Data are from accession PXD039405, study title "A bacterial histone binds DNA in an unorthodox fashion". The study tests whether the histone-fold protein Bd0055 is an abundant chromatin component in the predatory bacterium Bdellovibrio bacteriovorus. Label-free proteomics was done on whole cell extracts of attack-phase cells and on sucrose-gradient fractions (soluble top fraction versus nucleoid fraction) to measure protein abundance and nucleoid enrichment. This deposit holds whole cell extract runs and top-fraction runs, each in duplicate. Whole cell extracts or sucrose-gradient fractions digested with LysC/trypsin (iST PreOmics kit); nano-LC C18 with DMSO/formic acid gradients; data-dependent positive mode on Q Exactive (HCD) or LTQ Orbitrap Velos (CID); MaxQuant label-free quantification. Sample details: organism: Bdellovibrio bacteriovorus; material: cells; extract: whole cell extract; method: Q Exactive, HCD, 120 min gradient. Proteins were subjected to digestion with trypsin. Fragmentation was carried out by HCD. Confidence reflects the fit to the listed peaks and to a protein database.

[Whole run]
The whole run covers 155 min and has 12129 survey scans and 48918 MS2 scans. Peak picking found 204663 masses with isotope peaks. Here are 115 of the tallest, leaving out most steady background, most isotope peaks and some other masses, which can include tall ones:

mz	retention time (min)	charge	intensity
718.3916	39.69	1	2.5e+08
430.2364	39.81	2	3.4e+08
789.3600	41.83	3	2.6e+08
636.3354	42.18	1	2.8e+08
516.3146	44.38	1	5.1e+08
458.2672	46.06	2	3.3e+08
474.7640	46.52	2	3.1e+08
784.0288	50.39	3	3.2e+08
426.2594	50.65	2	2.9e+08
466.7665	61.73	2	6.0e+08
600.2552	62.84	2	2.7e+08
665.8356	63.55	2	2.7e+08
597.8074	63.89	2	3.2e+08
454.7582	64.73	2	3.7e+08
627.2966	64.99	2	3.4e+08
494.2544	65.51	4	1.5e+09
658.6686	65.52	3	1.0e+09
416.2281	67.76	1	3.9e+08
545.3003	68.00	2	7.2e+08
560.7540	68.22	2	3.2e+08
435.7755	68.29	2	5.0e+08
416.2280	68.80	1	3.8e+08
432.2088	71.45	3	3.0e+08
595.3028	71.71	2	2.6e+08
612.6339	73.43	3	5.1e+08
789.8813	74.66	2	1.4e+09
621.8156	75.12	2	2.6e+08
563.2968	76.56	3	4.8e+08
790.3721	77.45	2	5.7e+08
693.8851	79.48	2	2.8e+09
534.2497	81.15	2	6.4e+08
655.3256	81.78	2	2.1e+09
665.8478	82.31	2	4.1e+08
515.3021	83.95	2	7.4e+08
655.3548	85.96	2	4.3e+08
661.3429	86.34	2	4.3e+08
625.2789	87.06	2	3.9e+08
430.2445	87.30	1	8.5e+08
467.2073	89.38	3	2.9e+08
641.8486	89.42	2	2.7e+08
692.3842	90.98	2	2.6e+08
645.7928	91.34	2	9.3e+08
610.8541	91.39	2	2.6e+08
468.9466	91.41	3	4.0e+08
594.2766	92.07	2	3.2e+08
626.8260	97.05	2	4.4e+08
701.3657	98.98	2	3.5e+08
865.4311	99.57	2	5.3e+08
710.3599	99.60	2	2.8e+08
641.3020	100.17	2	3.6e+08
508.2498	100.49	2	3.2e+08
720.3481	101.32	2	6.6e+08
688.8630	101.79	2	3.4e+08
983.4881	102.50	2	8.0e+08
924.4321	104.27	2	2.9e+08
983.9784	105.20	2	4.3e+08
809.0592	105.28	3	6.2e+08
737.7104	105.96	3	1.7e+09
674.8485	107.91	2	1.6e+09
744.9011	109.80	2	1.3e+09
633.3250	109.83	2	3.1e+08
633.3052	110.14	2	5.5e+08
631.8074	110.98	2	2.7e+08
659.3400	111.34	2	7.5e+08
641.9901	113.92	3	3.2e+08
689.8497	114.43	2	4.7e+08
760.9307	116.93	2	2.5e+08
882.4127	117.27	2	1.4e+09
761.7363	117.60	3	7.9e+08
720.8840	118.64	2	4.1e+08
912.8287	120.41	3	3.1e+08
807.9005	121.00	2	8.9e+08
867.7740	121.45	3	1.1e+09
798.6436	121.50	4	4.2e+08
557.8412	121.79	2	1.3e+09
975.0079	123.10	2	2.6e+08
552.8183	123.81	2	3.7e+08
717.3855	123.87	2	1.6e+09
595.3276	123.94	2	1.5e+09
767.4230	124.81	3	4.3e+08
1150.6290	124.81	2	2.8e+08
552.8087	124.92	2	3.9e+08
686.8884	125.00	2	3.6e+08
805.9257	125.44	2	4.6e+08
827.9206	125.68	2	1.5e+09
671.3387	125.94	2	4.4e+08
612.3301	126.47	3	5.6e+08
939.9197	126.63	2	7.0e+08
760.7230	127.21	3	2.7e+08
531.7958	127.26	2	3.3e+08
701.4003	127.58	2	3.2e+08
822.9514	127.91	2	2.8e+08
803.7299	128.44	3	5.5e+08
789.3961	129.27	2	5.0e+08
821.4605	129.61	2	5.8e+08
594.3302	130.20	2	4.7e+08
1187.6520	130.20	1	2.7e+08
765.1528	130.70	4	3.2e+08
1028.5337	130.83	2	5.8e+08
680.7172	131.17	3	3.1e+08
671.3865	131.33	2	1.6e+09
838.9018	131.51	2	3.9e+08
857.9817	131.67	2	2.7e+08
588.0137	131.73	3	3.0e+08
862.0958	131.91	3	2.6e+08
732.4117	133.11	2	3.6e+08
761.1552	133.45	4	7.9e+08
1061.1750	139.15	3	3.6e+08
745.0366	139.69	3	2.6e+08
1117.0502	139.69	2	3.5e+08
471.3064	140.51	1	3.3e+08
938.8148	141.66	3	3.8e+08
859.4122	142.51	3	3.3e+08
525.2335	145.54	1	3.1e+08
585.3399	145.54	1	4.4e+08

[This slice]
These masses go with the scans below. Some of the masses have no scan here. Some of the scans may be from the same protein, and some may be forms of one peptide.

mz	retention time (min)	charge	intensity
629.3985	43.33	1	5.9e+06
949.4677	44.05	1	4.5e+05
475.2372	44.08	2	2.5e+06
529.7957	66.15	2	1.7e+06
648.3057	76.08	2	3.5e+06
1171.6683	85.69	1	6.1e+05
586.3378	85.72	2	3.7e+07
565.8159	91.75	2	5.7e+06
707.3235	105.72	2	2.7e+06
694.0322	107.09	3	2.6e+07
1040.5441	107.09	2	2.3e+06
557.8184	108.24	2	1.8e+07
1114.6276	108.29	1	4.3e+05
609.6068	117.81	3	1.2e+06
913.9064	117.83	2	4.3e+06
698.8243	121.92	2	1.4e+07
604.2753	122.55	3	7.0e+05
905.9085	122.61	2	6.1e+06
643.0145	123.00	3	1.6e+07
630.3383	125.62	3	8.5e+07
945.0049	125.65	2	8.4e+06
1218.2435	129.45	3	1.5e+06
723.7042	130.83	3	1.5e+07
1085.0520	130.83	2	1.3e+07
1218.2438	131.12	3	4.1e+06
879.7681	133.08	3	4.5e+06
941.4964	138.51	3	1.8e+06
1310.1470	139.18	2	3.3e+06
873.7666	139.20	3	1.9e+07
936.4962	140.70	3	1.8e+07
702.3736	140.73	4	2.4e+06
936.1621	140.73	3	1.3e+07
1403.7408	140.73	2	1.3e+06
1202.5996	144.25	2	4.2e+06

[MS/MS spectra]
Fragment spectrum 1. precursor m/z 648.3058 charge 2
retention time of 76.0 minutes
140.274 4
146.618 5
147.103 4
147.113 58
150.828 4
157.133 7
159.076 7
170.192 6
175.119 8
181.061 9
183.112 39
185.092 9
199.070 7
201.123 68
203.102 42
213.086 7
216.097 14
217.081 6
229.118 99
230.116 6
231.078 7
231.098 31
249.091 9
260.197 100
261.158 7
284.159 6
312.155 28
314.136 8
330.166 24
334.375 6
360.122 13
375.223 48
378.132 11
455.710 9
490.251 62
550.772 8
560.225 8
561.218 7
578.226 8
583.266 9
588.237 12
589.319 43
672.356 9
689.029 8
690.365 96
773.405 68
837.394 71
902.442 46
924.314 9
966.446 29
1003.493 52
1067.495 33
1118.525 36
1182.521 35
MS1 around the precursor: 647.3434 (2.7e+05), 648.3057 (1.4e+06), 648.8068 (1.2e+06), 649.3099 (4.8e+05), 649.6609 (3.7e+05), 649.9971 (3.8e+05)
Suggested sequence: LDTEM[Oxidation]TVDDLK
Posterior probability: 99%
From: Pyruvate, phosphate dikinase (ppdK, Q6MNT6)
Assigned peaks: y1 = 147.11, internal DT-H2O = 199.07, a2 = 201.12, internal TE-CO = 203.10, internal TE-H2O = 213.09, internal DT = 217.08, b2 = 229.12, internal M[Oxidation]T-H2O = 231.08, internal TE = 231.10, internal M[Oxidation]T = 249.09, y2 = 260.20, b3-H2O = 312.16, b3 = 330.17, internal TEM[Oxidation]-H2O = 360.12, y3 = 375.22, internal TEM[Oxidation] = 378.13, y4 = 490.25, b5-H2O = 588.24, y5 = 589.32, y6-H2O = 672.36, y6 = 690.37, y7-CH4SO = 773.41, y7 = 837.39, y8-CH4SO = 902.44, y8 = 966.45, y9-CH4SO = 1003.49, y9 = 1067.50, y10-CH4SO = 1118.53, y10 = 1182.52

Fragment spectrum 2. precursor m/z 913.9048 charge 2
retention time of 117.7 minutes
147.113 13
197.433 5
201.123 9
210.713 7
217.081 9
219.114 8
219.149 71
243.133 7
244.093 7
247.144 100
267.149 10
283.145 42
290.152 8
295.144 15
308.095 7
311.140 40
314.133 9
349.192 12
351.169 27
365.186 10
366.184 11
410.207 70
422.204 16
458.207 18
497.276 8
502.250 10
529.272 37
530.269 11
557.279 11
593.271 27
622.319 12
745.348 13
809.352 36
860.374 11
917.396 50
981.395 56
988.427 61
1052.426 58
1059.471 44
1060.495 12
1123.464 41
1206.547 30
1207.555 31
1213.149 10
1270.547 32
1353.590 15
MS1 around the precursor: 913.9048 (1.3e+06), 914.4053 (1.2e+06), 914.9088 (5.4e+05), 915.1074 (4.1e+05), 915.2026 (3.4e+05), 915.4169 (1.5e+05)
Suggested sequence: FVYFFAAGDSEGNAGM[Oxidation]K
Posterior probability: 99%
From: Pyruvate, phosphate dikinase (ppdK, Q6MNT6)
Assigned peaks: y1 = 147.11, internal SE = 217.08, internal FA = 219.11, a2 = 219.15, internal AGD = 244.09, b2 = 247.14, internal FF-CO = 267.15, internal YF-CO = 283.15, internal FAA = 290.15, internal FF = 295.14, internal YF = 311.14, y3 = 351.17, internal FFA = 366.18, b3 = 410.21, y4 = 422.20, internal YFF = 458.21, y6-CH4SO = 529.27, b4 = 557.28, y6 = 593.27, y8-CH4SO = 745.35, y8 = 809.35, y9-CH4SO = 860.37, y10-CH4SO = 917.40, y10 = 981.40, y11-CH4SO = 988.43, y11 = 1052.43, y12-CH4SO = 1059.47, y12 = 1123.46, y13 = 1270.55

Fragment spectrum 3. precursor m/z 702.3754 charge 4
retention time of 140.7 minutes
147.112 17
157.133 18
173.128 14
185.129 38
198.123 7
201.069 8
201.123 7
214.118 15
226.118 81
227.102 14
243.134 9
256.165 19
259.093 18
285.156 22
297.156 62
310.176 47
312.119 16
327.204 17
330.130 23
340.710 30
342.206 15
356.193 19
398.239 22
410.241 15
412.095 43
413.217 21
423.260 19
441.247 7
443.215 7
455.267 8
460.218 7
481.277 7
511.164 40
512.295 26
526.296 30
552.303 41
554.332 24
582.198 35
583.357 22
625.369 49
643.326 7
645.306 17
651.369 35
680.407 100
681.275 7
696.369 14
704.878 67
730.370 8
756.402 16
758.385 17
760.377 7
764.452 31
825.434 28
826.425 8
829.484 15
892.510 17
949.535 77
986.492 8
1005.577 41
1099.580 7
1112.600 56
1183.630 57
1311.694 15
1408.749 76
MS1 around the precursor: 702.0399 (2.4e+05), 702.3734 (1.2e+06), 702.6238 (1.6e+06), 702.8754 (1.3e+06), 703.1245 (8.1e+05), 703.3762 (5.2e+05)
Suggested sequence: IAAAAAGVMSLEEALPQAYGQLVEIYK
Posterior probability: 99%
From: Pyruvate, phosphate dikinase (ppdK, Q6MNT6)
Assigned peaks: y1 = 147.11, a2 = 157.13, internal SL-CO = 173.13, b2 = 185.13, internal PQ-CO = 198.12, internal SL = 201.12, internal AAA = 214.12, internal PQ = 226.12, internal LE = 243.13, b3 = 256.17, internal EE = 259.09, internal AAAA = 285.16, internal PQA = 297.16, y2 = 310.18, internal EEA-H2O = 312.12, b4 = 327.20, internal EEA = 330.13, b5 = 398.24, internal ALPQ = 410.24, y3 = 423.26, internal LEEA = 443.22, internal PQAY = 460.22, b7 = 526.30, y4 = 552.30, b8 = 625.37, y5 = 651.37, y12-NH3++ = 696.37, y12++ = 704.88, b9 = 756.40, y6 = 764.45, b10-H2O = 825.43, y7 = 892.51, y8 = 949.54, y9 = 1112.60, y10 = 1183.63, y11 = 1311.69, y12 = 1408.75

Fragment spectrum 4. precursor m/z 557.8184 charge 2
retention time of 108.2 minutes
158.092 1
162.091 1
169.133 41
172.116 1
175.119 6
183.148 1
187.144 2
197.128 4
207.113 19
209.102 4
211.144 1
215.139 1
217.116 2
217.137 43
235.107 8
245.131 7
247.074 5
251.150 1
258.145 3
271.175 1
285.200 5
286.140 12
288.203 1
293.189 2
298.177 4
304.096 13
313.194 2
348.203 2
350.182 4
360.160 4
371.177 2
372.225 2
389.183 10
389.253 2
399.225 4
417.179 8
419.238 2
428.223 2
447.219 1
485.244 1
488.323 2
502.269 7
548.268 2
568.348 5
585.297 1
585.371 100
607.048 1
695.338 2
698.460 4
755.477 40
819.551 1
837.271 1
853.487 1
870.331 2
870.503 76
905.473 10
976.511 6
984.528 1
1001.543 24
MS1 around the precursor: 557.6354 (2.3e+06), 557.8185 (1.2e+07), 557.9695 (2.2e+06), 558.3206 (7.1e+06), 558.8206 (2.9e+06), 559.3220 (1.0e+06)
Suggested sequence: IMDGLPVTIR
Posterior probability: 99%
From: Pyruvate, phosphate dikinase (ppdK, Q6MNT6)
Assigned peaks: y1-NH3 = 158.09, internal PV-CO = 169.13, y1 = 175.12, internal LP-CO = 183.15, internal TI-CO = 187.14, internal PV = 197.13, internal LP = 211.14, internal TI = 215.14, a2 = 217.14, b2 = 245.13, internal MD = 247.07, y2-NH3 = 271.18, internal DGL = 286.14, y2 = 288.20, y5++ = 293.19, internal PVT = 298.18, internal MDG = 304.10, b3 = 360.16, y3-NH3 = 372.23, a4 = 389.18, y3 = 389.25, b4 = 417.18, y4 = 488.32, y5-NH3 = 568.35, y5 = 585.37, y6 = 698.46, y7 = 755.48, y8 = 870.50, y9 = 1001.54
Probable co-eluting peptide: SFIPLHAPIFTGNEK, charge 3, m/z 557.64; its peaks: b2 = 235.11, y4 = 447.22, y5 = 548.27, y6 = 695.34, y8 = 905.47, y9 = 976.51

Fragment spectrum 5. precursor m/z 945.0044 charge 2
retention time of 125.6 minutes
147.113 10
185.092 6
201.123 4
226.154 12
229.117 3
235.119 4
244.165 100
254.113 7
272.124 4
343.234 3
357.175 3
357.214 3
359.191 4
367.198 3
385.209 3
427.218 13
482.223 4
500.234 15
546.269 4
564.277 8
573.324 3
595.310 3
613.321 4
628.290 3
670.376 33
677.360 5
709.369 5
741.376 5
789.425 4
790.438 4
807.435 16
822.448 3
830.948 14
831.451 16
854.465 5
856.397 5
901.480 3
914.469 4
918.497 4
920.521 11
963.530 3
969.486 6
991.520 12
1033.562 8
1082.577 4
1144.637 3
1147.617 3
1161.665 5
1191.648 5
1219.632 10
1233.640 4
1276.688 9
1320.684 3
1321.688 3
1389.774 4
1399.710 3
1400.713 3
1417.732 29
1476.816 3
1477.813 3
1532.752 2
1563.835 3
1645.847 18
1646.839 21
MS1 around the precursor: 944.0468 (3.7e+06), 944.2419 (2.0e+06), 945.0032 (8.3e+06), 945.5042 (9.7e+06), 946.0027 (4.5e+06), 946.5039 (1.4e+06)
Suggested sequence: LDPSSLDQLLHPTLDPK
Posterior probability: 99%
From: Pyruvate, phosphate dikinase (ppdK, Q6MNT6)
Assigned peaks: y1 = 147.11, internal PS = 185.09, a2 = 201.12, y2-H2O = 226.15, b2 = 229.12, internal HP = 235.12, y2 = 244.17, internal PSS-H2O = 254.11, internal PSS = 272.12, internal LDQ = 357.18, y3 = 359.19, internal PSSL = 385.21, internal PTLD = 427.22, b5-H2O = 482.22, b5 = 500.23, y5 = 573.32, b6-H2O = 595.31, b6 = 613.32, internal PSSLDQ = 628.29, y6 = 670.38, b13++ = 709.37, y7-H2O = 789.43, y7 = 807.44, y15++ = 830.95, y15++ isotope = 831.45, b8 = 856.40, y8 = 920.52, b9 = 969.49, b10 = 1082.58, y10-NH3 = 1144.64, y10 = 1161.67, b11 = 1219.63, y11 = 1276.69, y12 = 1389.77, b13-H2O = 1399.71, b13-NH3 = 1400.71, b13 = 1417.73, y13 = 1476.82, y13 isotope = 1477.81, y14 = 1563.84, b15 = 1645.85, b15 isotope = 1646.84

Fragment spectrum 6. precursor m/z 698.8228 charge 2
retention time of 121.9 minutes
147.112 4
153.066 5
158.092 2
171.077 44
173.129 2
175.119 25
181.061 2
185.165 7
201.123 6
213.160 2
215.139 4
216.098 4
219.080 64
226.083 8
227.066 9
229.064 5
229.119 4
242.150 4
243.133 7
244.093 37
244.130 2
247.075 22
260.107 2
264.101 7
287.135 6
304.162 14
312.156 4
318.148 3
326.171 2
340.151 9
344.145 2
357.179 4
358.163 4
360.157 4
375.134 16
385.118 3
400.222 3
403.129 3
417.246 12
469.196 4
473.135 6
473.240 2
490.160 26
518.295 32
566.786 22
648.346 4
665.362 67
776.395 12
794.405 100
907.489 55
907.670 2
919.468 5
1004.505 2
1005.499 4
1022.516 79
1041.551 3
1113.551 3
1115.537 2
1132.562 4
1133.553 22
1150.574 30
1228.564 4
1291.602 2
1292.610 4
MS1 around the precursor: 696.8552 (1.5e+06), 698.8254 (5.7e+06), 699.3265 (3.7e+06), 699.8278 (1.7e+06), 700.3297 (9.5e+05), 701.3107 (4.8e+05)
Suggested sequence: DMQDIEFTIER
Posterior probability: 99%
From: Pyruvate, phosphate dikinase (ppdK, Q6MNT6)
Assigned peaks: y1-NH3 = 158.09, y1 = 175.12, internal DI-CO = 201.12, internal TI = 215.14, internal QD-CO = 216.10, a2 = 219.08, b2-H2O = 229.06, internal DI = 229.12, internal IE = 243.13, internal QD = 244.09, b2 = 247.08, internal MQ = 260.11, y2-NH3 = 287.14, y2 = 304.16, internal DIE-H2O = 340.15, internal QDI = 357.18, internal DIE = 358.16, b3 = 375.13, y3-NH3 = 400.22, y3 = 417.25, b4-NH3 = 473.14, b4 = 490.16, y4 = 518.30, y9-H2O++ = 566.79, y5 = 665.36, y6-H2O = 776.40, y6 = 794.41, y7 = 907.49, y8-H2O = 1004.51, y8 = 1022.52, y9-H2O = 1132.56, y9-NH3 = 1133.55, y9 = 1150.57

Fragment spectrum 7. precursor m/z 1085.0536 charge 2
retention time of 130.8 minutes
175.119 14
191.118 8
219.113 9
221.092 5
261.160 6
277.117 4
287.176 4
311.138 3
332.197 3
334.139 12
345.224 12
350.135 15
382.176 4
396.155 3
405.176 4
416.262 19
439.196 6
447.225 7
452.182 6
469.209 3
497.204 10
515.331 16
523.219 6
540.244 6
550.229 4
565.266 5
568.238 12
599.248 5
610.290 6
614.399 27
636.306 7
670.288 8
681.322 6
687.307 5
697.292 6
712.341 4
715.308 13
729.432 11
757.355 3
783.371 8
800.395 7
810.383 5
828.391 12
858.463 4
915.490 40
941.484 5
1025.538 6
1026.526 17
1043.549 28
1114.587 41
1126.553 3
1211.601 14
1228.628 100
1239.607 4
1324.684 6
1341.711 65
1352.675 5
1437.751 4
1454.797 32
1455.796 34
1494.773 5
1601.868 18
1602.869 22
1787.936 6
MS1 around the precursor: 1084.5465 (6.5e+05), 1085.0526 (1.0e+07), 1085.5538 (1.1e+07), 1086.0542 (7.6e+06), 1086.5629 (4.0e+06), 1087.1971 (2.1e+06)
Suggested sequence: AFYGEFLINAQGEDVVAGIR
Posterior probability: 99%
From: Pyruvate, phosphate dikinase (ppdK, Q6MNT6)
Assigned peaks: y1 = 175.12, a2 = 191.12, b2 = 219.11, internal YG = 221.09, internal FL = 261.16, internal EF = 277.12, internal FY = 311.14, internal GEF = 334.14, y3 = 345.22, internal YGE = 350.14, b3 = 382.18, y4 = 416.26, b4 = 439.20, internal GEFL = 447.23, internal FYGE = 497.20, y5 = 515.33, a5 = 540.24, b5-H2O = 550.23, b5 = 568.24, y6 = 614.40, b6-H2O = 697.29, b6 = 715.31, y7 = 729.43, a7 = 800.40, b7-H2O = 810.38, b7 = 828.39, y8 = 858.46, y9 = 915.49, b8 = 941.48, y10-H2O = 1025.54, y10-NH3 = 1026.53, y10 = 1043.55, y11 = 1114.59, b10 = 1126.55, y12-NH3 = 1211.60, y12 = 1228.63, y13-NH3 = 1324.68, y13 = 1341.71, y14 = 1454.80, y14 isotope = 1455.80, y15 = 1601.87, y15 isotope = 1602.87, y17 = 1787.94

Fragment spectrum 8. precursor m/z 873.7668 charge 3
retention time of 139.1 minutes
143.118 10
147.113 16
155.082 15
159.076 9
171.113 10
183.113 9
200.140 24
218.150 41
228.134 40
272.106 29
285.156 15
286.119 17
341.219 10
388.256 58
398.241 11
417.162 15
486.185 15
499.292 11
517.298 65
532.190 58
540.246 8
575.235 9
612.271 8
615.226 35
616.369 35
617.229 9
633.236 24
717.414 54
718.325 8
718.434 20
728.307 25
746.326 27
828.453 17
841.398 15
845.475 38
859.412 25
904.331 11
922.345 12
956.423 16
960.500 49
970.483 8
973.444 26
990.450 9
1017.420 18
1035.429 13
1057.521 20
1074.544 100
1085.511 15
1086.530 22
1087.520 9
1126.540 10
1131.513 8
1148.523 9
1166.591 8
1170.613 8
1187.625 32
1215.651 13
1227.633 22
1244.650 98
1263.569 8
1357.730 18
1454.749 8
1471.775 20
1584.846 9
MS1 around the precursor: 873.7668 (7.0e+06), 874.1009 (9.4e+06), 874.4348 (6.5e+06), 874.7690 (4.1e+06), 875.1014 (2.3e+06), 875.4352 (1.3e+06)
Suggested sequence: ASMPGMMDTILNLGLNDQTVEGLAK
Posterior probability: 99%
From: Pyruvate, phosphate dikinase (ppdK, Q6MNT6)
Assigned peaks: internal LG-CO = 143.12, y1 = 147.11, internal PG = 155.08, b2 = 159.08, internal LG = 171.11, y2-H2O = 200.14, y2 = 218.15, internal LN = 228.13, b3-H2O = 272.11, internal NLG = 285.16, internal ILN = 341.22, y4 = 388.26, internal LNLG = 398.24, internal MPGM = 417.16, y5-H2O = 499.29, y5 = 517.30, internal PGMMD = 532.19, b6 = 575.24, y6 = 616.37, internal PGMMDT = 633.24, y7 = 717.41, y8-NH3 = 828.45, y8 = 845.48, b9-H2O = 904.33, b9 = 922.35, y9 = 960.50, b10-H2O = 1017.42, b10 = 1035.43, y10-NH3 = 1057.52, y10 = 1074.54, b11 = 1148.52, y11 = 1187.63, y12-NH3 = 1227.63, y12 = 1244.65, y13 = 1357.73, y14-NH3 = 1454.75, y14 = 1471.78, y15 = 1584.85

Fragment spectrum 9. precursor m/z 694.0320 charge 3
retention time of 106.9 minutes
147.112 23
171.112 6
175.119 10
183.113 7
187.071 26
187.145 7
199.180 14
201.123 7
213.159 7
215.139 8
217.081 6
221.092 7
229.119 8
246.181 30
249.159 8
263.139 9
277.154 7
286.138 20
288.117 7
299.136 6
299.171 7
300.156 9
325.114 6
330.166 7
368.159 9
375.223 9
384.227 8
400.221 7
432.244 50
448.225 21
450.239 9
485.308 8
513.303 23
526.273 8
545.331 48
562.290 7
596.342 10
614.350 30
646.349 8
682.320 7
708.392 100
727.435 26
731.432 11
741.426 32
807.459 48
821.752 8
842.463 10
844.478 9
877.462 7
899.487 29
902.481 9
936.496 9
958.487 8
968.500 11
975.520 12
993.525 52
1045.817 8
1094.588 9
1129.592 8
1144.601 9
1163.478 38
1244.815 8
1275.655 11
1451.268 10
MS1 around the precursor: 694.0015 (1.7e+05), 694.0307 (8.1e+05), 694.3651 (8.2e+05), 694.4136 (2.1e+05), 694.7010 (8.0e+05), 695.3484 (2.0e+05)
Suggested sequence: KGDVITLDGSTGEVYLGEVK
Posterior probability: 99%
From: Pyruvate, phosphate dikinase (ppdK, Q6MNT6)
Assigned peaks: y1 = 147.11, internal LG = 171.11, internal GE = 187.07, internal IT-CO = 187.15, internal LD-CO = 201.12, internal VI = 213.16, internal IT = 215.14, internal LD = 229.12, y2 = 246.18, internal YL-CO = 249.16, internal VY = 263.14, internal YL = 277.15, internal LDG = 286.14, internal TGE = 288.12, b6-NH3++ = 299.17, internal LGE = 300.16, internal TLD = 330.17, y3 = 375.22, b4 = 400.22, y4 = 432.24, b9++ = 450.24, a5 = 485.31, b5 = 513.30, y5 = 545.33, b6-H2O = 596.34, b6 = 614.35, y6 = 708.39, b7 = 727.44, y7 = 807.46, b8 = 842.46, b9 = 899.49, y8 = 936.50, b19-H2O++ = 958.49, b10-H2O = 968.50, y9-H2O = 975.52, y9 = 993.53, y10 = 1094.59

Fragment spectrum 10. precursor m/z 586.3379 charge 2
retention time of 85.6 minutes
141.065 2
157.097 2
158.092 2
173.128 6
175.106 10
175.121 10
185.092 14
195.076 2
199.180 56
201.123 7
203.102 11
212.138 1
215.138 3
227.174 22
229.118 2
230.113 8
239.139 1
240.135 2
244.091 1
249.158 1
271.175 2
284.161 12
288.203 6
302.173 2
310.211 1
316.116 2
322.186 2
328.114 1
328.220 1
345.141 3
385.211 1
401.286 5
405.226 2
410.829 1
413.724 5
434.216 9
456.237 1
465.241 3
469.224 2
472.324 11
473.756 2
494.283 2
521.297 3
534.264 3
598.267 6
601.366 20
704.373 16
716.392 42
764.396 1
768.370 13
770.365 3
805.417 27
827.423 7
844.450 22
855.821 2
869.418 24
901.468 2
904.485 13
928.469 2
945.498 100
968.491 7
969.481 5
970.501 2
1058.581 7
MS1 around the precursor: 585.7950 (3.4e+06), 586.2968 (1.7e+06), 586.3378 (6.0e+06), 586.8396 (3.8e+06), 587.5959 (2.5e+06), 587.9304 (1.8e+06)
Suggested sequence: LITQDEAILR
Posterior probability: 99%
From: Pyruvate, phosphate dikinase (ppdK, Q6MNT6)
Assigned peaks: y1-NH3 = 158.09, y1 = 175.12, a2 = 199.18, internal IT = 215.14, b2 = 227.17, internal TQ = 230.11, internal QD = 244.09, y2-NH3 = 271.18, y2 = 288.20, b3-H2O = 310.21, internal DEA = 316.12, b3 = 328.22, internal TQD = 345.14, y3 = 401.29, y7-H2O++ = 413.72, y4 = 472.32, y5 = 601.37, y6 = 716.39, y7-NH3 = 827.42, y7 = 844.45, y8-NH3 = 928.47, y8 = 945.50, y9 = 1058.58

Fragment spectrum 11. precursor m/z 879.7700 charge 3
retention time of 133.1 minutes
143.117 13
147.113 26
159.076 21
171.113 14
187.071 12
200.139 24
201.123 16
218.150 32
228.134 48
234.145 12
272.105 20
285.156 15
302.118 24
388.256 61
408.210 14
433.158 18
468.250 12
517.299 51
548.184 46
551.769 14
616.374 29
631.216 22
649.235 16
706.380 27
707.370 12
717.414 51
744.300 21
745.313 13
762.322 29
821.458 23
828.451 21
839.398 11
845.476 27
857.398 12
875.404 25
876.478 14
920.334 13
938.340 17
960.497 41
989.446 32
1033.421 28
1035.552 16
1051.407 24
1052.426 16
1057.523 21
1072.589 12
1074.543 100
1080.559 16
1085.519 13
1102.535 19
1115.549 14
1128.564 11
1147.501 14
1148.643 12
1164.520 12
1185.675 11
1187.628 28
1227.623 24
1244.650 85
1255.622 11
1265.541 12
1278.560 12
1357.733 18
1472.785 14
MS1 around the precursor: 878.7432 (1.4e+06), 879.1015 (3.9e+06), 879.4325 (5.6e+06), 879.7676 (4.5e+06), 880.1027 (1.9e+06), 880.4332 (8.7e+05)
Suggested sequence: ASMPGMM[Oxidation]DTILNLGLNDQTVEGLAK picked at isotope +2
Posterior probability: 50%
Other candidates: ASMPGM[Oxidation]MDTILNLGLNDQTVEGLAK picked at isotope +2 [45%]
The fragments leave the site open.
From: Pyruvate, phosphate dikinase (ppdK, Q6MNT6)
Assigned peaks, assuming the first: internal LG-CO = 143.12, y1 = 147.11, b2 = 159.08, internal LG = 171.11, internal EG = 187.07, y2-H2O = 200.14, y2-NH3 = 201.12, y2 = 218.15, internal LN = 228.13, b3-H2O = 272.11, internal NLG = 285.16, y4 = 388.26, internal PGMM[Oxidation] = 433.16, y5 = 517.30, internal PGMM[Oxidation]D = 548.18, y6 = 616.37, internal PGMM[Oxidation]DT = 649.24, y7 = 717.41, y8-NH3 = 828.45, y8 = 845.48, b9-H2O = 920.33, b9 = 938.34, y9 = 960.50, b10-H2O = 1033.42, y10-NH3 = 1057.52, y10 = 1074.54, b11 = 1164.52, y11 = 1187.63, y12-NH3 = 1227.62, y12 = 1244.65, b12 = 1278.56, y13 = 1357.73

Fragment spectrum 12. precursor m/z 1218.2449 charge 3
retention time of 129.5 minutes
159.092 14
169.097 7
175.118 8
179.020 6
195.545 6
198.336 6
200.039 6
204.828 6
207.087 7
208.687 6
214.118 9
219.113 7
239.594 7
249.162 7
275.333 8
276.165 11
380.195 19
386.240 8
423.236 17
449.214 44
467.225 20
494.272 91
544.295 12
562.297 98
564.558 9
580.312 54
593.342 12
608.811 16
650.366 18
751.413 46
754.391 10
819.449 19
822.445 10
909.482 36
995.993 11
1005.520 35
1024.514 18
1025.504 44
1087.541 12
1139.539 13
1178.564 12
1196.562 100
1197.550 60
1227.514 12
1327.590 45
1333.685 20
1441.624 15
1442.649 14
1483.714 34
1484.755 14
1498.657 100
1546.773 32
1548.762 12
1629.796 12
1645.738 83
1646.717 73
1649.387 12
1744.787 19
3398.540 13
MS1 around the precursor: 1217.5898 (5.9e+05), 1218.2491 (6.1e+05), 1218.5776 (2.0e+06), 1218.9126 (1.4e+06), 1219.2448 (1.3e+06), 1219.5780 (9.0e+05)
Suggested sequence: ELHSIPAAWGTAVNVQSM[Oxidation]VFGNMGDDSATGVAFTR
Posterior probability: 99%
From: Pyruvate, phosphate dikinase (ppdK, Q6MNT6)
Assigned peaks: Imm-W = 159.09, internal PA = 169.10, y1 = 175.12, internal VN = 214.12, internal AF = 219.11, y2 = 276.17, b3 = 380.20, y3 = 423.24, b4-H2O = 449.21, b4 = 467.23, y4 = 494.27, b5-H2O = 562.30, b5 = 580.31, y5 = 593.34, b12-H2O++ = 608.81, y6 = 650.37, y7 = 751.41, b8 = 819.45, y8 = 822.45, y9 = 909.48, b19-NH3++ = 995.99, b9 = 1005.52, y10 = 1024.51, y11 = 1139.54, y12-H2O = 1178.56, y12 = 1196.56, y13 = 1327.59, b13 = 1333.69, y14 = 1441.62, b28-H2O++ = 1442.65, y15 = 1498.66, b15 = 1546.77, y16 = 1645.74, y17 = 1744.79

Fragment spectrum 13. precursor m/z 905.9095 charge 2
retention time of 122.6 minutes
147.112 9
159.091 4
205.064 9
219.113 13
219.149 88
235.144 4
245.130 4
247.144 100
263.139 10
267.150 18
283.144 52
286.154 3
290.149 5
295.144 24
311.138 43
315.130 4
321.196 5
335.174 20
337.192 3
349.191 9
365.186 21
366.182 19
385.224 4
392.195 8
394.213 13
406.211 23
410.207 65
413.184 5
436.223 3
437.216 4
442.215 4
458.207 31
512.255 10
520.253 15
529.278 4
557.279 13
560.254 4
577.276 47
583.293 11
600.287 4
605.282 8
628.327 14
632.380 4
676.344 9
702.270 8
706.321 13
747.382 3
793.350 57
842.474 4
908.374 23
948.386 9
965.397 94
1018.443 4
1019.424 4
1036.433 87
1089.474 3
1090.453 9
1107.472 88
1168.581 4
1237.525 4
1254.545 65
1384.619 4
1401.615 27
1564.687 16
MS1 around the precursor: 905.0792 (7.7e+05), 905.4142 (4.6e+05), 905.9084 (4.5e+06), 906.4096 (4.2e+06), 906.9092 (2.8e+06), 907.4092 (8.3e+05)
Relative to scan 2, this peptide measures about 15.99 Da lighter. Recurring here: that scan's b2, b3, b4 and y1. Shifted by that mass: that scan's y3 to 335.17, y4 to 406.21, y6 to 577.28, y8 to 793.35, y10 to 965.40.
Suggested sequence: FVYFFAAGDSEGNAGMK
Posterior probability: 99%
From: Pyruvate, phosphate dikinase (ppdK, Q6MNT6)
Assigned peaks: y1 = 147.11, internal FA = 219.11, a2 = 219.15, internal VY-CO = 235.14, b2 = 247.14, internal VY = 263.14, internal FF-CO = 267.15, internal YF-CO = 283.14, internal FAA = 290.15, internal FF = 295.14, internal YF = 311.14, internal AAGD = 315.13, y3 = 335.17, internal FFA = 366.18, b3-H2O = 392.20, y4 = 406.21, b3 = 410.21, internal FFAA = 437.22, internal YFF = 458.21, y5 = 520.25, a4 = 529.28, b4 = 557.28, y6-NH3 = 560.25, y6 = 577.28, y7 = 706.32, y8 = 793.35, y9 = 908.37, y10 = 965.40, y11 = 1036.43, y12-H2O = 1089.47, y12-NH3 = 1090.45, y12 = 1107.47, y13-NH3 = 1237.53, y13 = 1254.55, y14 = 1401.62, y15 = 1564.69

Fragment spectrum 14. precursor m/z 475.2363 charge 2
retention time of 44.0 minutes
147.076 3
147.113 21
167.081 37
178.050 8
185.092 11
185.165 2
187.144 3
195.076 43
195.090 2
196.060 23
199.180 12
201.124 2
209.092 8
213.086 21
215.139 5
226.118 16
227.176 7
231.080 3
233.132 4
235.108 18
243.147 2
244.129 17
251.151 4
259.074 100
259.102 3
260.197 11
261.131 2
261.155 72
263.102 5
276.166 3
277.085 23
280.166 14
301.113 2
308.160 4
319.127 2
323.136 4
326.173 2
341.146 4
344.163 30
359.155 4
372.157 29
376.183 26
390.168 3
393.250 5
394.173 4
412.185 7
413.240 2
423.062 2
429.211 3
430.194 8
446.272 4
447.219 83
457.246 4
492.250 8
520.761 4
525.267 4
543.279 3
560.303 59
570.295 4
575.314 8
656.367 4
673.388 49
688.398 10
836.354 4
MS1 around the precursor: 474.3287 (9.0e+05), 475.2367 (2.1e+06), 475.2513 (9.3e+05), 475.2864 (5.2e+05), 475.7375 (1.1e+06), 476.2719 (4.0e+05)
Suggested sequence: EM[Oxidation]IIADNK
Posterior probability: 99%
From: Pyruvate, phosphate dikinase (ppdK, Q6MNT6)
Assigned peaks: y1 = 147.11, internal II-CO = 199.18, b2-CH4SO = 213.09, internal II = 227.18, y2-H2O = 243.15, y2-NH3 = 244.13, b2-H2O = 259.07, y2 = 261.16, b2 = 277.09, internal ADN = 301.11, b3-CH4SO = 326.17, y3-NH3 = 359.16, b3-H2O = 372.16, y3 = 376.18, b3 = 390.17, internal IIAD = 413.24, y4-H2O = 429.21, y4-NH3 = 430.19, y4 = 447.22, y5-NH3 = 543.28, y5 = 560.30, y6-NH3 = 656.37, y6 = 673.39

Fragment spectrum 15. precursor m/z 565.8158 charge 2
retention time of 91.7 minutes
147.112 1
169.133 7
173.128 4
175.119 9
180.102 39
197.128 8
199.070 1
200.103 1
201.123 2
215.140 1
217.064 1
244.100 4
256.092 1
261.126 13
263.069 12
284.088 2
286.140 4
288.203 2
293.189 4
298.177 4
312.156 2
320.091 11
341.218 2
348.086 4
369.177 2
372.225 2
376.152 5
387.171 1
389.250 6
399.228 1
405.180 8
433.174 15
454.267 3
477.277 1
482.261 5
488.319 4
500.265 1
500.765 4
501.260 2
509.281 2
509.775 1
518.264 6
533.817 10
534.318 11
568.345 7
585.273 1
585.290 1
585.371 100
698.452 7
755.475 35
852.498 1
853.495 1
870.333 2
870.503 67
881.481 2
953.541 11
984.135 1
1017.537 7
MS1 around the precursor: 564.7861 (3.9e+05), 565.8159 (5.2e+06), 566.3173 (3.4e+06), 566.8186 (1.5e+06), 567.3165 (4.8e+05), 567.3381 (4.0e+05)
Compared with scan 4, the neutral mass is about 15.99 Da heavier. Recurring here: that scan's y2, y3, y4, y5, y5++, y6, y7 and y8. Shifted by that mass: that scan's b2 to 261.13, b3 to 376.15, b4 to 433.17, y9 to 1017.54.
Suggested sequence: IM[Oxidation]DGLPVTIR
Posterior probability: 99%
From: Pyruvate, phosphate dikinase (ppdK, Q6MNT6)
Assigned peaks: internal VT-CO = 173.13, y1 = 175.12, b2-CH4SO = 197.13, internal VT = 201.12, internal TI = 215.14, b2 = 261.13, internal M[Oxidation]D = 263.07, internal DGL = 286.14, y2 = 288.20, y5++ = 293.19, internal PVT = 298.18, b3-CH4SO = 312.16, internal M[Oxidation]DG = 320.09, y6-NH3++ = 341.22, b4-CH4SO = 369.18, y3-NH3 = 372.23, b3 = 376.15, y3 = 389.25, a4 = 405.18, b4 = 433.17, b5-CH4SO = 482.26, y4 = 488.32, y9-H2O++ = 500.27, precursor-CH4SO++ = 533.82, precursor-CH4SO++ isotope = 534.32, y5-NH3 = 568.35, y5 = 585.37, y6 = 698.45, y7 = 755.48, y8-H2O = 852.50, y8-H2O isotope = 853.50, y8 = 870.50, y9-CH4SO = 953.54, y9 = 1017.54

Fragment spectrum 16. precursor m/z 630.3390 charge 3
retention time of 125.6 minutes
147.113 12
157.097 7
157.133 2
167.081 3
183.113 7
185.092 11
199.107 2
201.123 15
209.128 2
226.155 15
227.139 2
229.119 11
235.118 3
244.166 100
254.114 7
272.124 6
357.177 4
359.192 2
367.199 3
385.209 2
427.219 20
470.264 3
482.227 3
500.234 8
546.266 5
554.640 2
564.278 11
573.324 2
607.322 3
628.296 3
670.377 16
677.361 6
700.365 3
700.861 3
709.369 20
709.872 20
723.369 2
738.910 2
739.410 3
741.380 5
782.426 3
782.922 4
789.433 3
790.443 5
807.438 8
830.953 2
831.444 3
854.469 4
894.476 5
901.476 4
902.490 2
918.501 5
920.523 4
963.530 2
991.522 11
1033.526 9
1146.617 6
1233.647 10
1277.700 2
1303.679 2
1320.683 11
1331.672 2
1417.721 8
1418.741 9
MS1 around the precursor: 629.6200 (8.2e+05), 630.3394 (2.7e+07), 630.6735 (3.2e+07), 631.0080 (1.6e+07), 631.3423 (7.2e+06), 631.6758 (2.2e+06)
Same neutral mass as scan 5, at another charge and at about the same time. Shared peaks include that scan's y1, y2, y3, y5, y6, y7, y8 and y15++.
Suggested sequence: LDPSSLDQLLHPTLDPK
Posterior probability: 99%
From: Pyruvate, phosphate dikinase (ppdK, Q6MNT6)
Assigned peaks: y1 = 147.11, internal PS-CO = 157.10, internal PS-H2O = 167.08, internal PS = 185.09, internal PT = 199.11, a2 = 201.12, y2-H2O = 226.16, y2-NH3 = 227.14, b2 = 229.12, internal HP = 235.12, y2 = 244.17, internal PSS-H2O = 254.11, internal PSS = 272.12, internal LDQ = 357.18, y3 = 359.19, internal PSSL = 385.21, internal PTLD = 427.22, internal LDQL = 470.26, b5-H2O = 482.23, b5 = 500.23, y5 = 573.32, internal PSSLDQ = 628.30, y6 = 670.38, b13-H2O++ = 700.37, b13-NH3++ = 700.86, b13++ = 709.37, b13++ isotope = 709.87, y13++ = 738.91, y13++ isotope = 739.41, y14++ = 782.43, y14++ isotope = 782.92, y7-H2O = 789.43, y7 = 807.44, y15++ = 830.95, y8 = 920.52, b13 = 1417.72

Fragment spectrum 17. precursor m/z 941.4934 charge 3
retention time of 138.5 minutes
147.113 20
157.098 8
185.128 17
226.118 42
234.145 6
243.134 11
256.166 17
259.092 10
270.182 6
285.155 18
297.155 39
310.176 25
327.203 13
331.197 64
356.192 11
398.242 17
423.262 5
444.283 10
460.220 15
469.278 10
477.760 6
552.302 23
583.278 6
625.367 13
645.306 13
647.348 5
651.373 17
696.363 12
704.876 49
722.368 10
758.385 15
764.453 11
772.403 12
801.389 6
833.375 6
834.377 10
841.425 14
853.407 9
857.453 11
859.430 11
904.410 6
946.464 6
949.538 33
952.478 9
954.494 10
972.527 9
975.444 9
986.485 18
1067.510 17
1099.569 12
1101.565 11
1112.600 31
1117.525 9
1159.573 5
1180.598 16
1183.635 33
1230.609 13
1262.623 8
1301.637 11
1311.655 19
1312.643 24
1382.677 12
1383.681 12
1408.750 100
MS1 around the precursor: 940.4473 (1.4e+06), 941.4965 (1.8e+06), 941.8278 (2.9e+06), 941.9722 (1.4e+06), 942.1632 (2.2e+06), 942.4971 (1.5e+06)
Relative to scan 3, the neutral mass is about 15.99 Da heavier. The peaks in common include scan 3's y4, y5, y6, y8, y9, y10, y12 and y12++. Shifted by that mass: that scan's b9 to 772.40.
Suggested sequence: IAAAAAGVM[Oxidation]SLEEALPQAYGQLVEIYK
Posterior probability: 99%
From: Pyruvate, phosphate dikinase (ppdK, Q6MNT6)
Assigned peaks: y1 = 147.11, b2 = 185.13, internal PQ = 226.12, internal LE = 243.13, b3 = 256.17, internal EE = 259.09, internal AAAA = 285.16, internal PQA = 297.16, y2 = 310.18, b4 = 327.20, b5 = 398.24, y3 = 423.26, internal PQAY = 460.22, b6 = 469.28, y4 = 552.30, b8 = 625.37, y11-H2O++ = 647.35, y5 = 651.37, y12-NH3++ = 696.36, y12++ = 704.88, y6 = 764.45, b9 = 772.40, b10-H2O = 841.43, b10 = 859.43, y8 = 949.54, b11 = 972.53, y19++ = 1099.57, b12 = 1101.57, y9 = 1112.60, y10 = 1183.64, b13 = 1230.61, b14 = 1301.64, y12 = 1408.75
Probable co-eluting peptide: GVLETAMLDVMYDIPSK, charge 2, m/z 941.47; its peaks: b2 = 157.10, y2 = 234.15, b3 = 270.18, y3 = 331.20, y4 = 444.28, y6 = 722.37, y7 = 853.41, y8 = 952.48, y9 = 1067.51, y10 = 1180.60, y12 = 1382.68

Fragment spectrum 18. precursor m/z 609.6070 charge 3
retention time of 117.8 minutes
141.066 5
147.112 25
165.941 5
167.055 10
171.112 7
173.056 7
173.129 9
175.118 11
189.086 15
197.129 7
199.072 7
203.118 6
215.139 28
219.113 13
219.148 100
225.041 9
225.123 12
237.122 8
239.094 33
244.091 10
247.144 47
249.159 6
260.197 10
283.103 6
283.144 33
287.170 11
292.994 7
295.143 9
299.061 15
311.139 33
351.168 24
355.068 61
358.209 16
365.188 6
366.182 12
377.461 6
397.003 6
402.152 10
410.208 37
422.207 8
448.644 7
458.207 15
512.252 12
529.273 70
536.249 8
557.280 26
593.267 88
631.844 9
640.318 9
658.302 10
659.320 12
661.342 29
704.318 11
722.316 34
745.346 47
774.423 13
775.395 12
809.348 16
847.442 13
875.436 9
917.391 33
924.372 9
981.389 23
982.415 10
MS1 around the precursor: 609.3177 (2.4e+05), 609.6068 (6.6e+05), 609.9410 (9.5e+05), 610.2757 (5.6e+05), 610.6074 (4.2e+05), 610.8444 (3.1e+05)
The same neutral mass as scan 2, in a different charge state and at about the same time. The peaks in common include scan 2's b3, b4, y1, y3, y4, y6, y8 and y10.
Suggested sequence: FVYFFAAGDSEGNAGM[Oxidation]K
Posterior probability: 99%
From: Pyruvate, phosphate dikinase (ppdK, Q6MNT6)
Assigned peaks: y1 = 147.11, a2 = 219.15, internal AGD = 244.09, b2 = 247.14, y3-CH4SO = 287.17, y3 = 351.17, y4-CH4SO = 358.21, internal FFA = 366.18, b3 = 410.21, y4 = 422.21, internal YFF = 458.21, y6-CH4SO = 529.27, y5 = 536.25, b4 = 557.28, y6 = 593.27, y7 = 722.32, y8-CH4SO = 745.35, b6 = 775.40, y8 = 809.35, y10-CH4SO = 917.39, y9 = 924.37, y10 = 981.39

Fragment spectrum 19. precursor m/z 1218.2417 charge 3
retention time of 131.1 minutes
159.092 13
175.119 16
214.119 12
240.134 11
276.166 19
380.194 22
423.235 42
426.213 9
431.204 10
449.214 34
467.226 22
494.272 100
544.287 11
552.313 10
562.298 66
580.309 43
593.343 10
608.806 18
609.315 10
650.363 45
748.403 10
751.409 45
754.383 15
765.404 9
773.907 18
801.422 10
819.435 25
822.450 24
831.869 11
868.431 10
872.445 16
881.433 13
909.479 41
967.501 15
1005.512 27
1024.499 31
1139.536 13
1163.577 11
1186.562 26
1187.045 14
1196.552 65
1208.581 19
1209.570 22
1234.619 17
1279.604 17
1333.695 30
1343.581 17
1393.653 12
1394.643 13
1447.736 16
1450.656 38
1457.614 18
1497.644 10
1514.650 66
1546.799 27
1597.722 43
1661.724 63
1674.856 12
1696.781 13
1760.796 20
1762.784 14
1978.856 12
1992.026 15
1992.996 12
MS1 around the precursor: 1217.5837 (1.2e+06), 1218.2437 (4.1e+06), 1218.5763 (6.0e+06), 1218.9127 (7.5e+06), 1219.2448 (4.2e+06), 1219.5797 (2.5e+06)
Same precursor as scan 12, but 2 min later. A modification may sit on another residue here, which would move the fragments between the two sites. The peaks in common include that scan's y5, y6, y7, y8, y9, y10, y11 and y12.
Suggested sequence: ELHSIPAAWGTAVNVQSMVFGNM[Oxidation]GDDSATGVAFTR
Posterior probability: 99%
From: Pyruvate, phosphate dikinase (ppdK, Q6MNT6)
Assigned peaks: Imm-W = 159.09, y1 = 175.12, internal VN = 214.12, internal PAA = 240.13, y2 = 276.17, b3 = 380.19, y3 = 423.24, internal PAAW = 426.21, b4-H2O = 449.21, b4 = 467.23, y4 = 494.27, a5 = 552.31, b5-H2O = 562.30, b5 = 580.31, y5 = 593.34, b12-H2O++ = 608.81, y6 = 650.36, b7 = 748.40, y7 = 751.41, b15-NH3++ = 765.40, b15++ = 773.91, b8-H2O = 801.42, b8 = 819.44, y8 = 822.45, b17-H2O++ = 872.45, b17++ = 881.43, y9 = 909.48, b9 = 1005.51, y10 = 1024.50, y11 = 1139.54, b11 = 1163.58, y12 = 1196.55, b12 = 1234.62, b13 = 1333.70, y13 = 1343.58, b14 = 1447.74, y15-CH4SO = 1450.66, y14 = 1457.61, y15-NH3 = 1497.64, y15 = 1514.65, b15 = 1546.80, y16-CH4SO = 1597.72, y16 = 1661.72, b16 = 1674.86, y33-H2O++ = 1696.78, y17 = 1760.80, y19 = 1978.86, b19 = 1992.03

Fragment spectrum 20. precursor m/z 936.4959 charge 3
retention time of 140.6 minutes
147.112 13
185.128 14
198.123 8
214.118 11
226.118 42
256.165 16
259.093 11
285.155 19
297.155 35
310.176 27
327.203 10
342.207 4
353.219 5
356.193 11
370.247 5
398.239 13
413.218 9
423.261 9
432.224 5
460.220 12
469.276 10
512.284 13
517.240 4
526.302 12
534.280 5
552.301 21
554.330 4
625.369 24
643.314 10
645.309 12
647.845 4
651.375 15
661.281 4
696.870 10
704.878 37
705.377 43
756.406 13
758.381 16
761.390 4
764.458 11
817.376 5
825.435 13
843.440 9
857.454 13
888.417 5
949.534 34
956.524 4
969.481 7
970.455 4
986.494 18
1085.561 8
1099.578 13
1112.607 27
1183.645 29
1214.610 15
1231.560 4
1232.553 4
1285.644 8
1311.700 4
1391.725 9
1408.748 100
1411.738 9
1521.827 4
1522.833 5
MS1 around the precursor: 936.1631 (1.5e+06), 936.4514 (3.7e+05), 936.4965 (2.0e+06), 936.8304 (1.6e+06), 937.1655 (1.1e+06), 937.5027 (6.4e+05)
Suggested sequence: IAAAAAGVMSLEEALPQAYGQLVEIYK picked at isotope +1
Posterior probability: 99%
From: Pyruvate, phosphate dikinase (ppdK, Q6MNT6)
Assigned peaks: y1 = 147.11, b2 = 185.13, internal PQ-CO = 198.12, internal AAA = 214.12, internal PQ = 226.12, b3 = 256.17, internal EE = 259.09, internal AAAA = 285.16, internal PQA = 297.16, y2 = 310.18, b4 = 327.20, a5 = 370.25, b5 = 398.24, y3 = 423.26, internal PQAY = 460.22, b6 = 469.28, internal PQAYG = 517.24, b7 = 526.30, y4 = 552.30, b8 = 625.37, y11-NH3++ = 647.85, y5 = 651.38, y12++ = 704.88, y12++ isotope = 705.38, b9 = 756.41, y6 = 764.46, b10-H2O = 825.44, b10 = 843.44, y8 = 949.53, b11 = 956.52, b12 = 1085.56, y9 = 1112.61, y10 = 1183.65, b13 = 1214.61, b14 = 1285.64, y11 = 1311.70, y12-NH3 = 1391.73, y12 = 1408.75, y13 = 1521.83, y13 isotope = 1522.83

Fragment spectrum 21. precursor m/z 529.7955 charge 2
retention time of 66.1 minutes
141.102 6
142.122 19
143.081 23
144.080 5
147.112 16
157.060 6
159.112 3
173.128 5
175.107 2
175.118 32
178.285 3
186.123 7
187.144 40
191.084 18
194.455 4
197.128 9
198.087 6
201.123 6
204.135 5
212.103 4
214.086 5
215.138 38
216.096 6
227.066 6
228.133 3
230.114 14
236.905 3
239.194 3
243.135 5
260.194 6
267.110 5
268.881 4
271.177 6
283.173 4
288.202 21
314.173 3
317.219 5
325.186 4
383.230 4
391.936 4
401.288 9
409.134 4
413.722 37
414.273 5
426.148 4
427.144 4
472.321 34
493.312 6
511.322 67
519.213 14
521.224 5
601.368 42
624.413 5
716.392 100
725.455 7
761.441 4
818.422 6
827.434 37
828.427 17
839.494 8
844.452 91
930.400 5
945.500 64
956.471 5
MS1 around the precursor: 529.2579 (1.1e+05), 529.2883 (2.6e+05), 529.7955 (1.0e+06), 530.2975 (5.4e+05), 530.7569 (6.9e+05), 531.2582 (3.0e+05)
Compared with scan 10, this peptide measures about 113.08 Da lighter. Recurring here: that scan's y1, y2, y3, y4, y5, y6, y7 and y8. Moved by the same mass: scan 10's b3 to 215.14 (b2 here).
Suggested sequence: ITQDEAILR
Posterior probability: 99%
From: Pyruvate, phosphate dikinase (ppdK, Q6MNT6)
Assigned peaks: y1 = 175.12, a2 = 187.14, b2-H2O = 197.13, internal TQ-H2O = 212.10, b2 = 215.14, internal TQ = 230.11, y2-NH3 = 271.18, y2 = 288.20, internal EAI = 314.17, b3-H2O = 325.19, y3 = 401.29, y7-H2O++ = 413.72, y4 = 472.32, y5 = 601.37, y6 = 716.39, y7-NH3 = 827.43, y7 = 844.45, y8 = 945.50

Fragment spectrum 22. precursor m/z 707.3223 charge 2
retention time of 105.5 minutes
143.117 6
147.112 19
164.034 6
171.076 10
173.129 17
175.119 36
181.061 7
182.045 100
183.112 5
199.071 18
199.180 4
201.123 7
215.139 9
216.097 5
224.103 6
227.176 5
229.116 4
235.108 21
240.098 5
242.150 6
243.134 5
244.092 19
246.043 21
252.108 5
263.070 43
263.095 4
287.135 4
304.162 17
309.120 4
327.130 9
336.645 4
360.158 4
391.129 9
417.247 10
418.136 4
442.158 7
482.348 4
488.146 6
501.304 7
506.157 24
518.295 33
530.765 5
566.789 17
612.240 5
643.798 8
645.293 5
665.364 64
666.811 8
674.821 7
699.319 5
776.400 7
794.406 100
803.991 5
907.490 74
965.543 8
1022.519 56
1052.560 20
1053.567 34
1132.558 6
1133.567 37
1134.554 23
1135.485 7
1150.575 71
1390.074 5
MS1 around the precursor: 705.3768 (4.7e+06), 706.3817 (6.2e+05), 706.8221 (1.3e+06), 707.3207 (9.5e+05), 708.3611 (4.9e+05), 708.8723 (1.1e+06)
Suggested sequence: DM[Oxidation]QDIEFTIER picked at isotope +1
Posterior probability: 99%
From: Pyruvate, phosphate dikinase (ppdK, Q6MNT6)
Assigned peaks: y1 = 175.12, b2-CH4SO = 199.07, internal TI = 215.14, internal QD-CO = 216.10, internal IE = 243.13, internal QD = 244.09, b2 = 263.07, y2-NH3 = 287.14, y2 = 304.16, b3-CH4SO = 327.13, b3 = 391.13, y3 = 417.25, b4-CH4SO = 442.16, b4-H2O = 488.15, b4 = 506.16, y4 = 518.30, y9-H2O++ = 566.79, y5 = 665.36, precursor-CH4SO++ = 674.82, y6-H2O = 776.40, y6 = 794.41, y7 = 907.49, y8 = 1022.52, y9-H2O = 1132.56, y9-H2O isotope = 1133.57, y9 = 1150.58

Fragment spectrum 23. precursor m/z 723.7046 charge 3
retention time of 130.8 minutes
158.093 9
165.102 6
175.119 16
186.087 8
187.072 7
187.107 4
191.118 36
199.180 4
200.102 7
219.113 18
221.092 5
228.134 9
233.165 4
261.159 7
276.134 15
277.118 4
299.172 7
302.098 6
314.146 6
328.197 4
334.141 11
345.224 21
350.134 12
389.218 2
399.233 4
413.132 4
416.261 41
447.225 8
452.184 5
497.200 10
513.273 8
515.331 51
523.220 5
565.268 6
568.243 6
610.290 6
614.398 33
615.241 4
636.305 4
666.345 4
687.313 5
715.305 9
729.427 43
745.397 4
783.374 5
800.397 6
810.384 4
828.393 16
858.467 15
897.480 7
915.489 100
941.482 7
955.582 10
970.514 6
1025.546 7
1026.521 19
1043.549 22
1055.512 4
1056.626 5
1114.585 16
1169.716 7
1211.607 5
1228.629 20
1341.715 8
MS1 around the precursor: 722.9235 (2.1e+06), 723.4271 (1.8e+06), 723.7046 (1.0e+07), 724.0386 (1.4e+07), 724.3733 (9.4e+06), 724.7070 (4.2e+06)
The same neutral mass as scan 7, in a different charge state and at about the same time. The peaks in common include scan 7's y6, y7, y8, y9, y10, y11, y12 and y13.
Suggested sequence: AFYGEFLINAQGEDVVAGIR
Posterior probability: 99%
From: Pyruvate, phosphate dikinase (ppdK, Q6MNT6)
Assigned peaks: y1-NH3 = 158.09, y1 = 175.12, internal NA = 186.09, internal GE = 187.07, a2 = 191.12, internal AQ = 200.10, b2 = 219.11, internal YG = 221.09, internal IN = 228.13, internal FL-CO = 233.17, internal FL = 261.16, internal EF = 277.12, internal INA = 299.17, internal GED = 302.10, internal NAQ = 314.15, y3-NH3 = 328.20, internal GEF = 334.14, y3 = 345.22, internal YGE = 350.13, y4-NH3 = 399.23, y4 = 416.26, internal GEFL = 447.23, internal FYGE = 497.20, y10-H2O++ = 513.27, y5 = 515.33, b5 = 568.24, y6 = 614.40, a6 = 687.31, b6 = 715.31, y7 = 729.43, a7 = 800.40, b7-H2O = 810.38, b7 = 828.39, y8 = 858.47, y9-H2O = 897.48, y9 = 915.49, b8 = 941.48, y10-H2O = 1025.55, y10-NH3 = 1026.52, y10 = 1043.55, b9 = 1055.51, y11 = 1114.59, y12-NH3 = 1211.61, y12 = 1228.63, y13 = 1341.72
Probable co-eluting peptide: FQLTPVDVITAIK, charge 2, m/z 722.92; its peaks: b2 = 276.13, b3 = 389.22, y9 = 955.58, y10 = 1056.63, y11 = 1169.72

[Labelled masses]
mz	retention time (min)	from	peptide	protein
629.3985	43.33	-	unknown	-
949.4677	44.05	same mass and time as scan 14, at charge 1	EM[Oxidation]IIADNK	ppdK
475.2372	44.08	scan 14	EM[Oxidation]IIADNK	ppdK
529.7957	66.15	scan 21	ITQDEAILR	ppdK
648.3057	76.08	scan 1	LDTEM[Oxidation]TVDDLK	ppdK
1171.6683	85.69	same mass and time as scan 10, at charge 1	LITQDEAILR	ppdK
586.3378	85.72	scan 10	LITQDEAILR	ppdK
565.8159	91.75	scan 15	IM[Oxidation]DGLPVTIR	ppdK
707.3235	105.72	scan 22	DM[Oxidation]QDIEFTIER picked at isotope +1	ppdK
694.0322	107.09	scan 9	KGDVITLDGSTGEVYLGEVK	ppdK
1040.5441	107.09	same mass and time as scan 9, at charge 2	KGDVITLDGSTGEVYLGEVK	ppdK
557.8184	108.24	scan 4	IMDGLPVTIR	ppdK
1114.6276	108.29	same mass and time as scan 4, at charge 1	IMDGLPVTIR	ppdK
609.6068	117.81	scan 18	FVYFFAAGDSEGNAGM[Oxidation]K	ppdK
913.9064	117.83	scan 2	FVYFFAAGDSEGNAGM[Oxidation]K	ppdK
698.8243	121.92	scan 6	DMQDIEFTIER	ppdK
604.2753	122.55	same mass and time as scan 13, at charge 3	FVYFFAAGDSEGNAGMK	ppdK
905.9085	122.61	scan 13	FVYFFAAGDSEGNAGMK	ppdK
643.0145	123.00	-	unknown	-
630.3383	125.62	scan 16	LDPSSLDQLLHPTLDPK	ppdK
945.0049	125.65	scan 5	LDPSSLDQLLHPTLDPK	ppdK
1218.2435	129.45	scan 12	ELHSIPAAWGTAVNVQSM[Oxidation]VFGNMGDDSATGVAFTR	ppdK
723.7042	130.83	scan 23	AFYGEFLINAQGEDVVAGIR	ppdK
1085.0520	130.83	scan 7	AFYGEFLINAQGEDVVAGIR	ppdK
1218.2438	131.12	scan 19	ELHSIPAAWGTAVNVQSMVFGNM[Oxidation]GDDSATGVAFTR	ppdK
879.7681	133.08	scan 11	ASMPGMM[Oxidation]DTILNLGLNDQTVEGLAK picked at isotope +2 (site uncertain)	ppdK
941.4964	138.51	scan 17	IAAAAAGVM[Oxidation]SLEEALPQAYGQLVEIYK	ppdK
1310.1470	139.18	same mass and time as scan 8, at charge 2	ASMPGMMDTILNLGLNDQTVEGLAK	ppdK
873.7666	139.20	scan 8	ASMPGMMDTILNLGLNDQTVEGLAK	ppdK
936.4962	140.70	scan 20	IAAAAAGVMSLEEALPQAYGQLVEIYK picked at isotope +1	ppdK
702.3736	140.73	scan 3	IAAAAAGVMSLEEALPQAYGQLVEIYK	ppdK
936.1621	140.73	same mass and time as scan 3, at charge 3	IAAAAAGVMSLEEALPQAYGQLVEIYK	ppdK
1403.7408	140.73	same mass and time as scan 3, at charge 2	IAAAAAGVMSLEEALPQAYGQLVEIYK	ppdK
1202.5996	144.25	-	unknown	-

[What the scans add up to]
- Scans 1, 2, 3, 4, 5, 6, 7, 8, 9, 10, 11, 12, 13, 14, 15, 16, 17, 18, 19, 20, 21, 22 and 23: 13 peptides of Pyruvate, phosphate dikinase (ppdK, Q6MNT6). These scans cover residues 20-36, 117-141, 187-197, 244-278, 286-305, 313-339, 347-357, 387-413, 519-538, 604-611 and 635-644 of its 903 residues.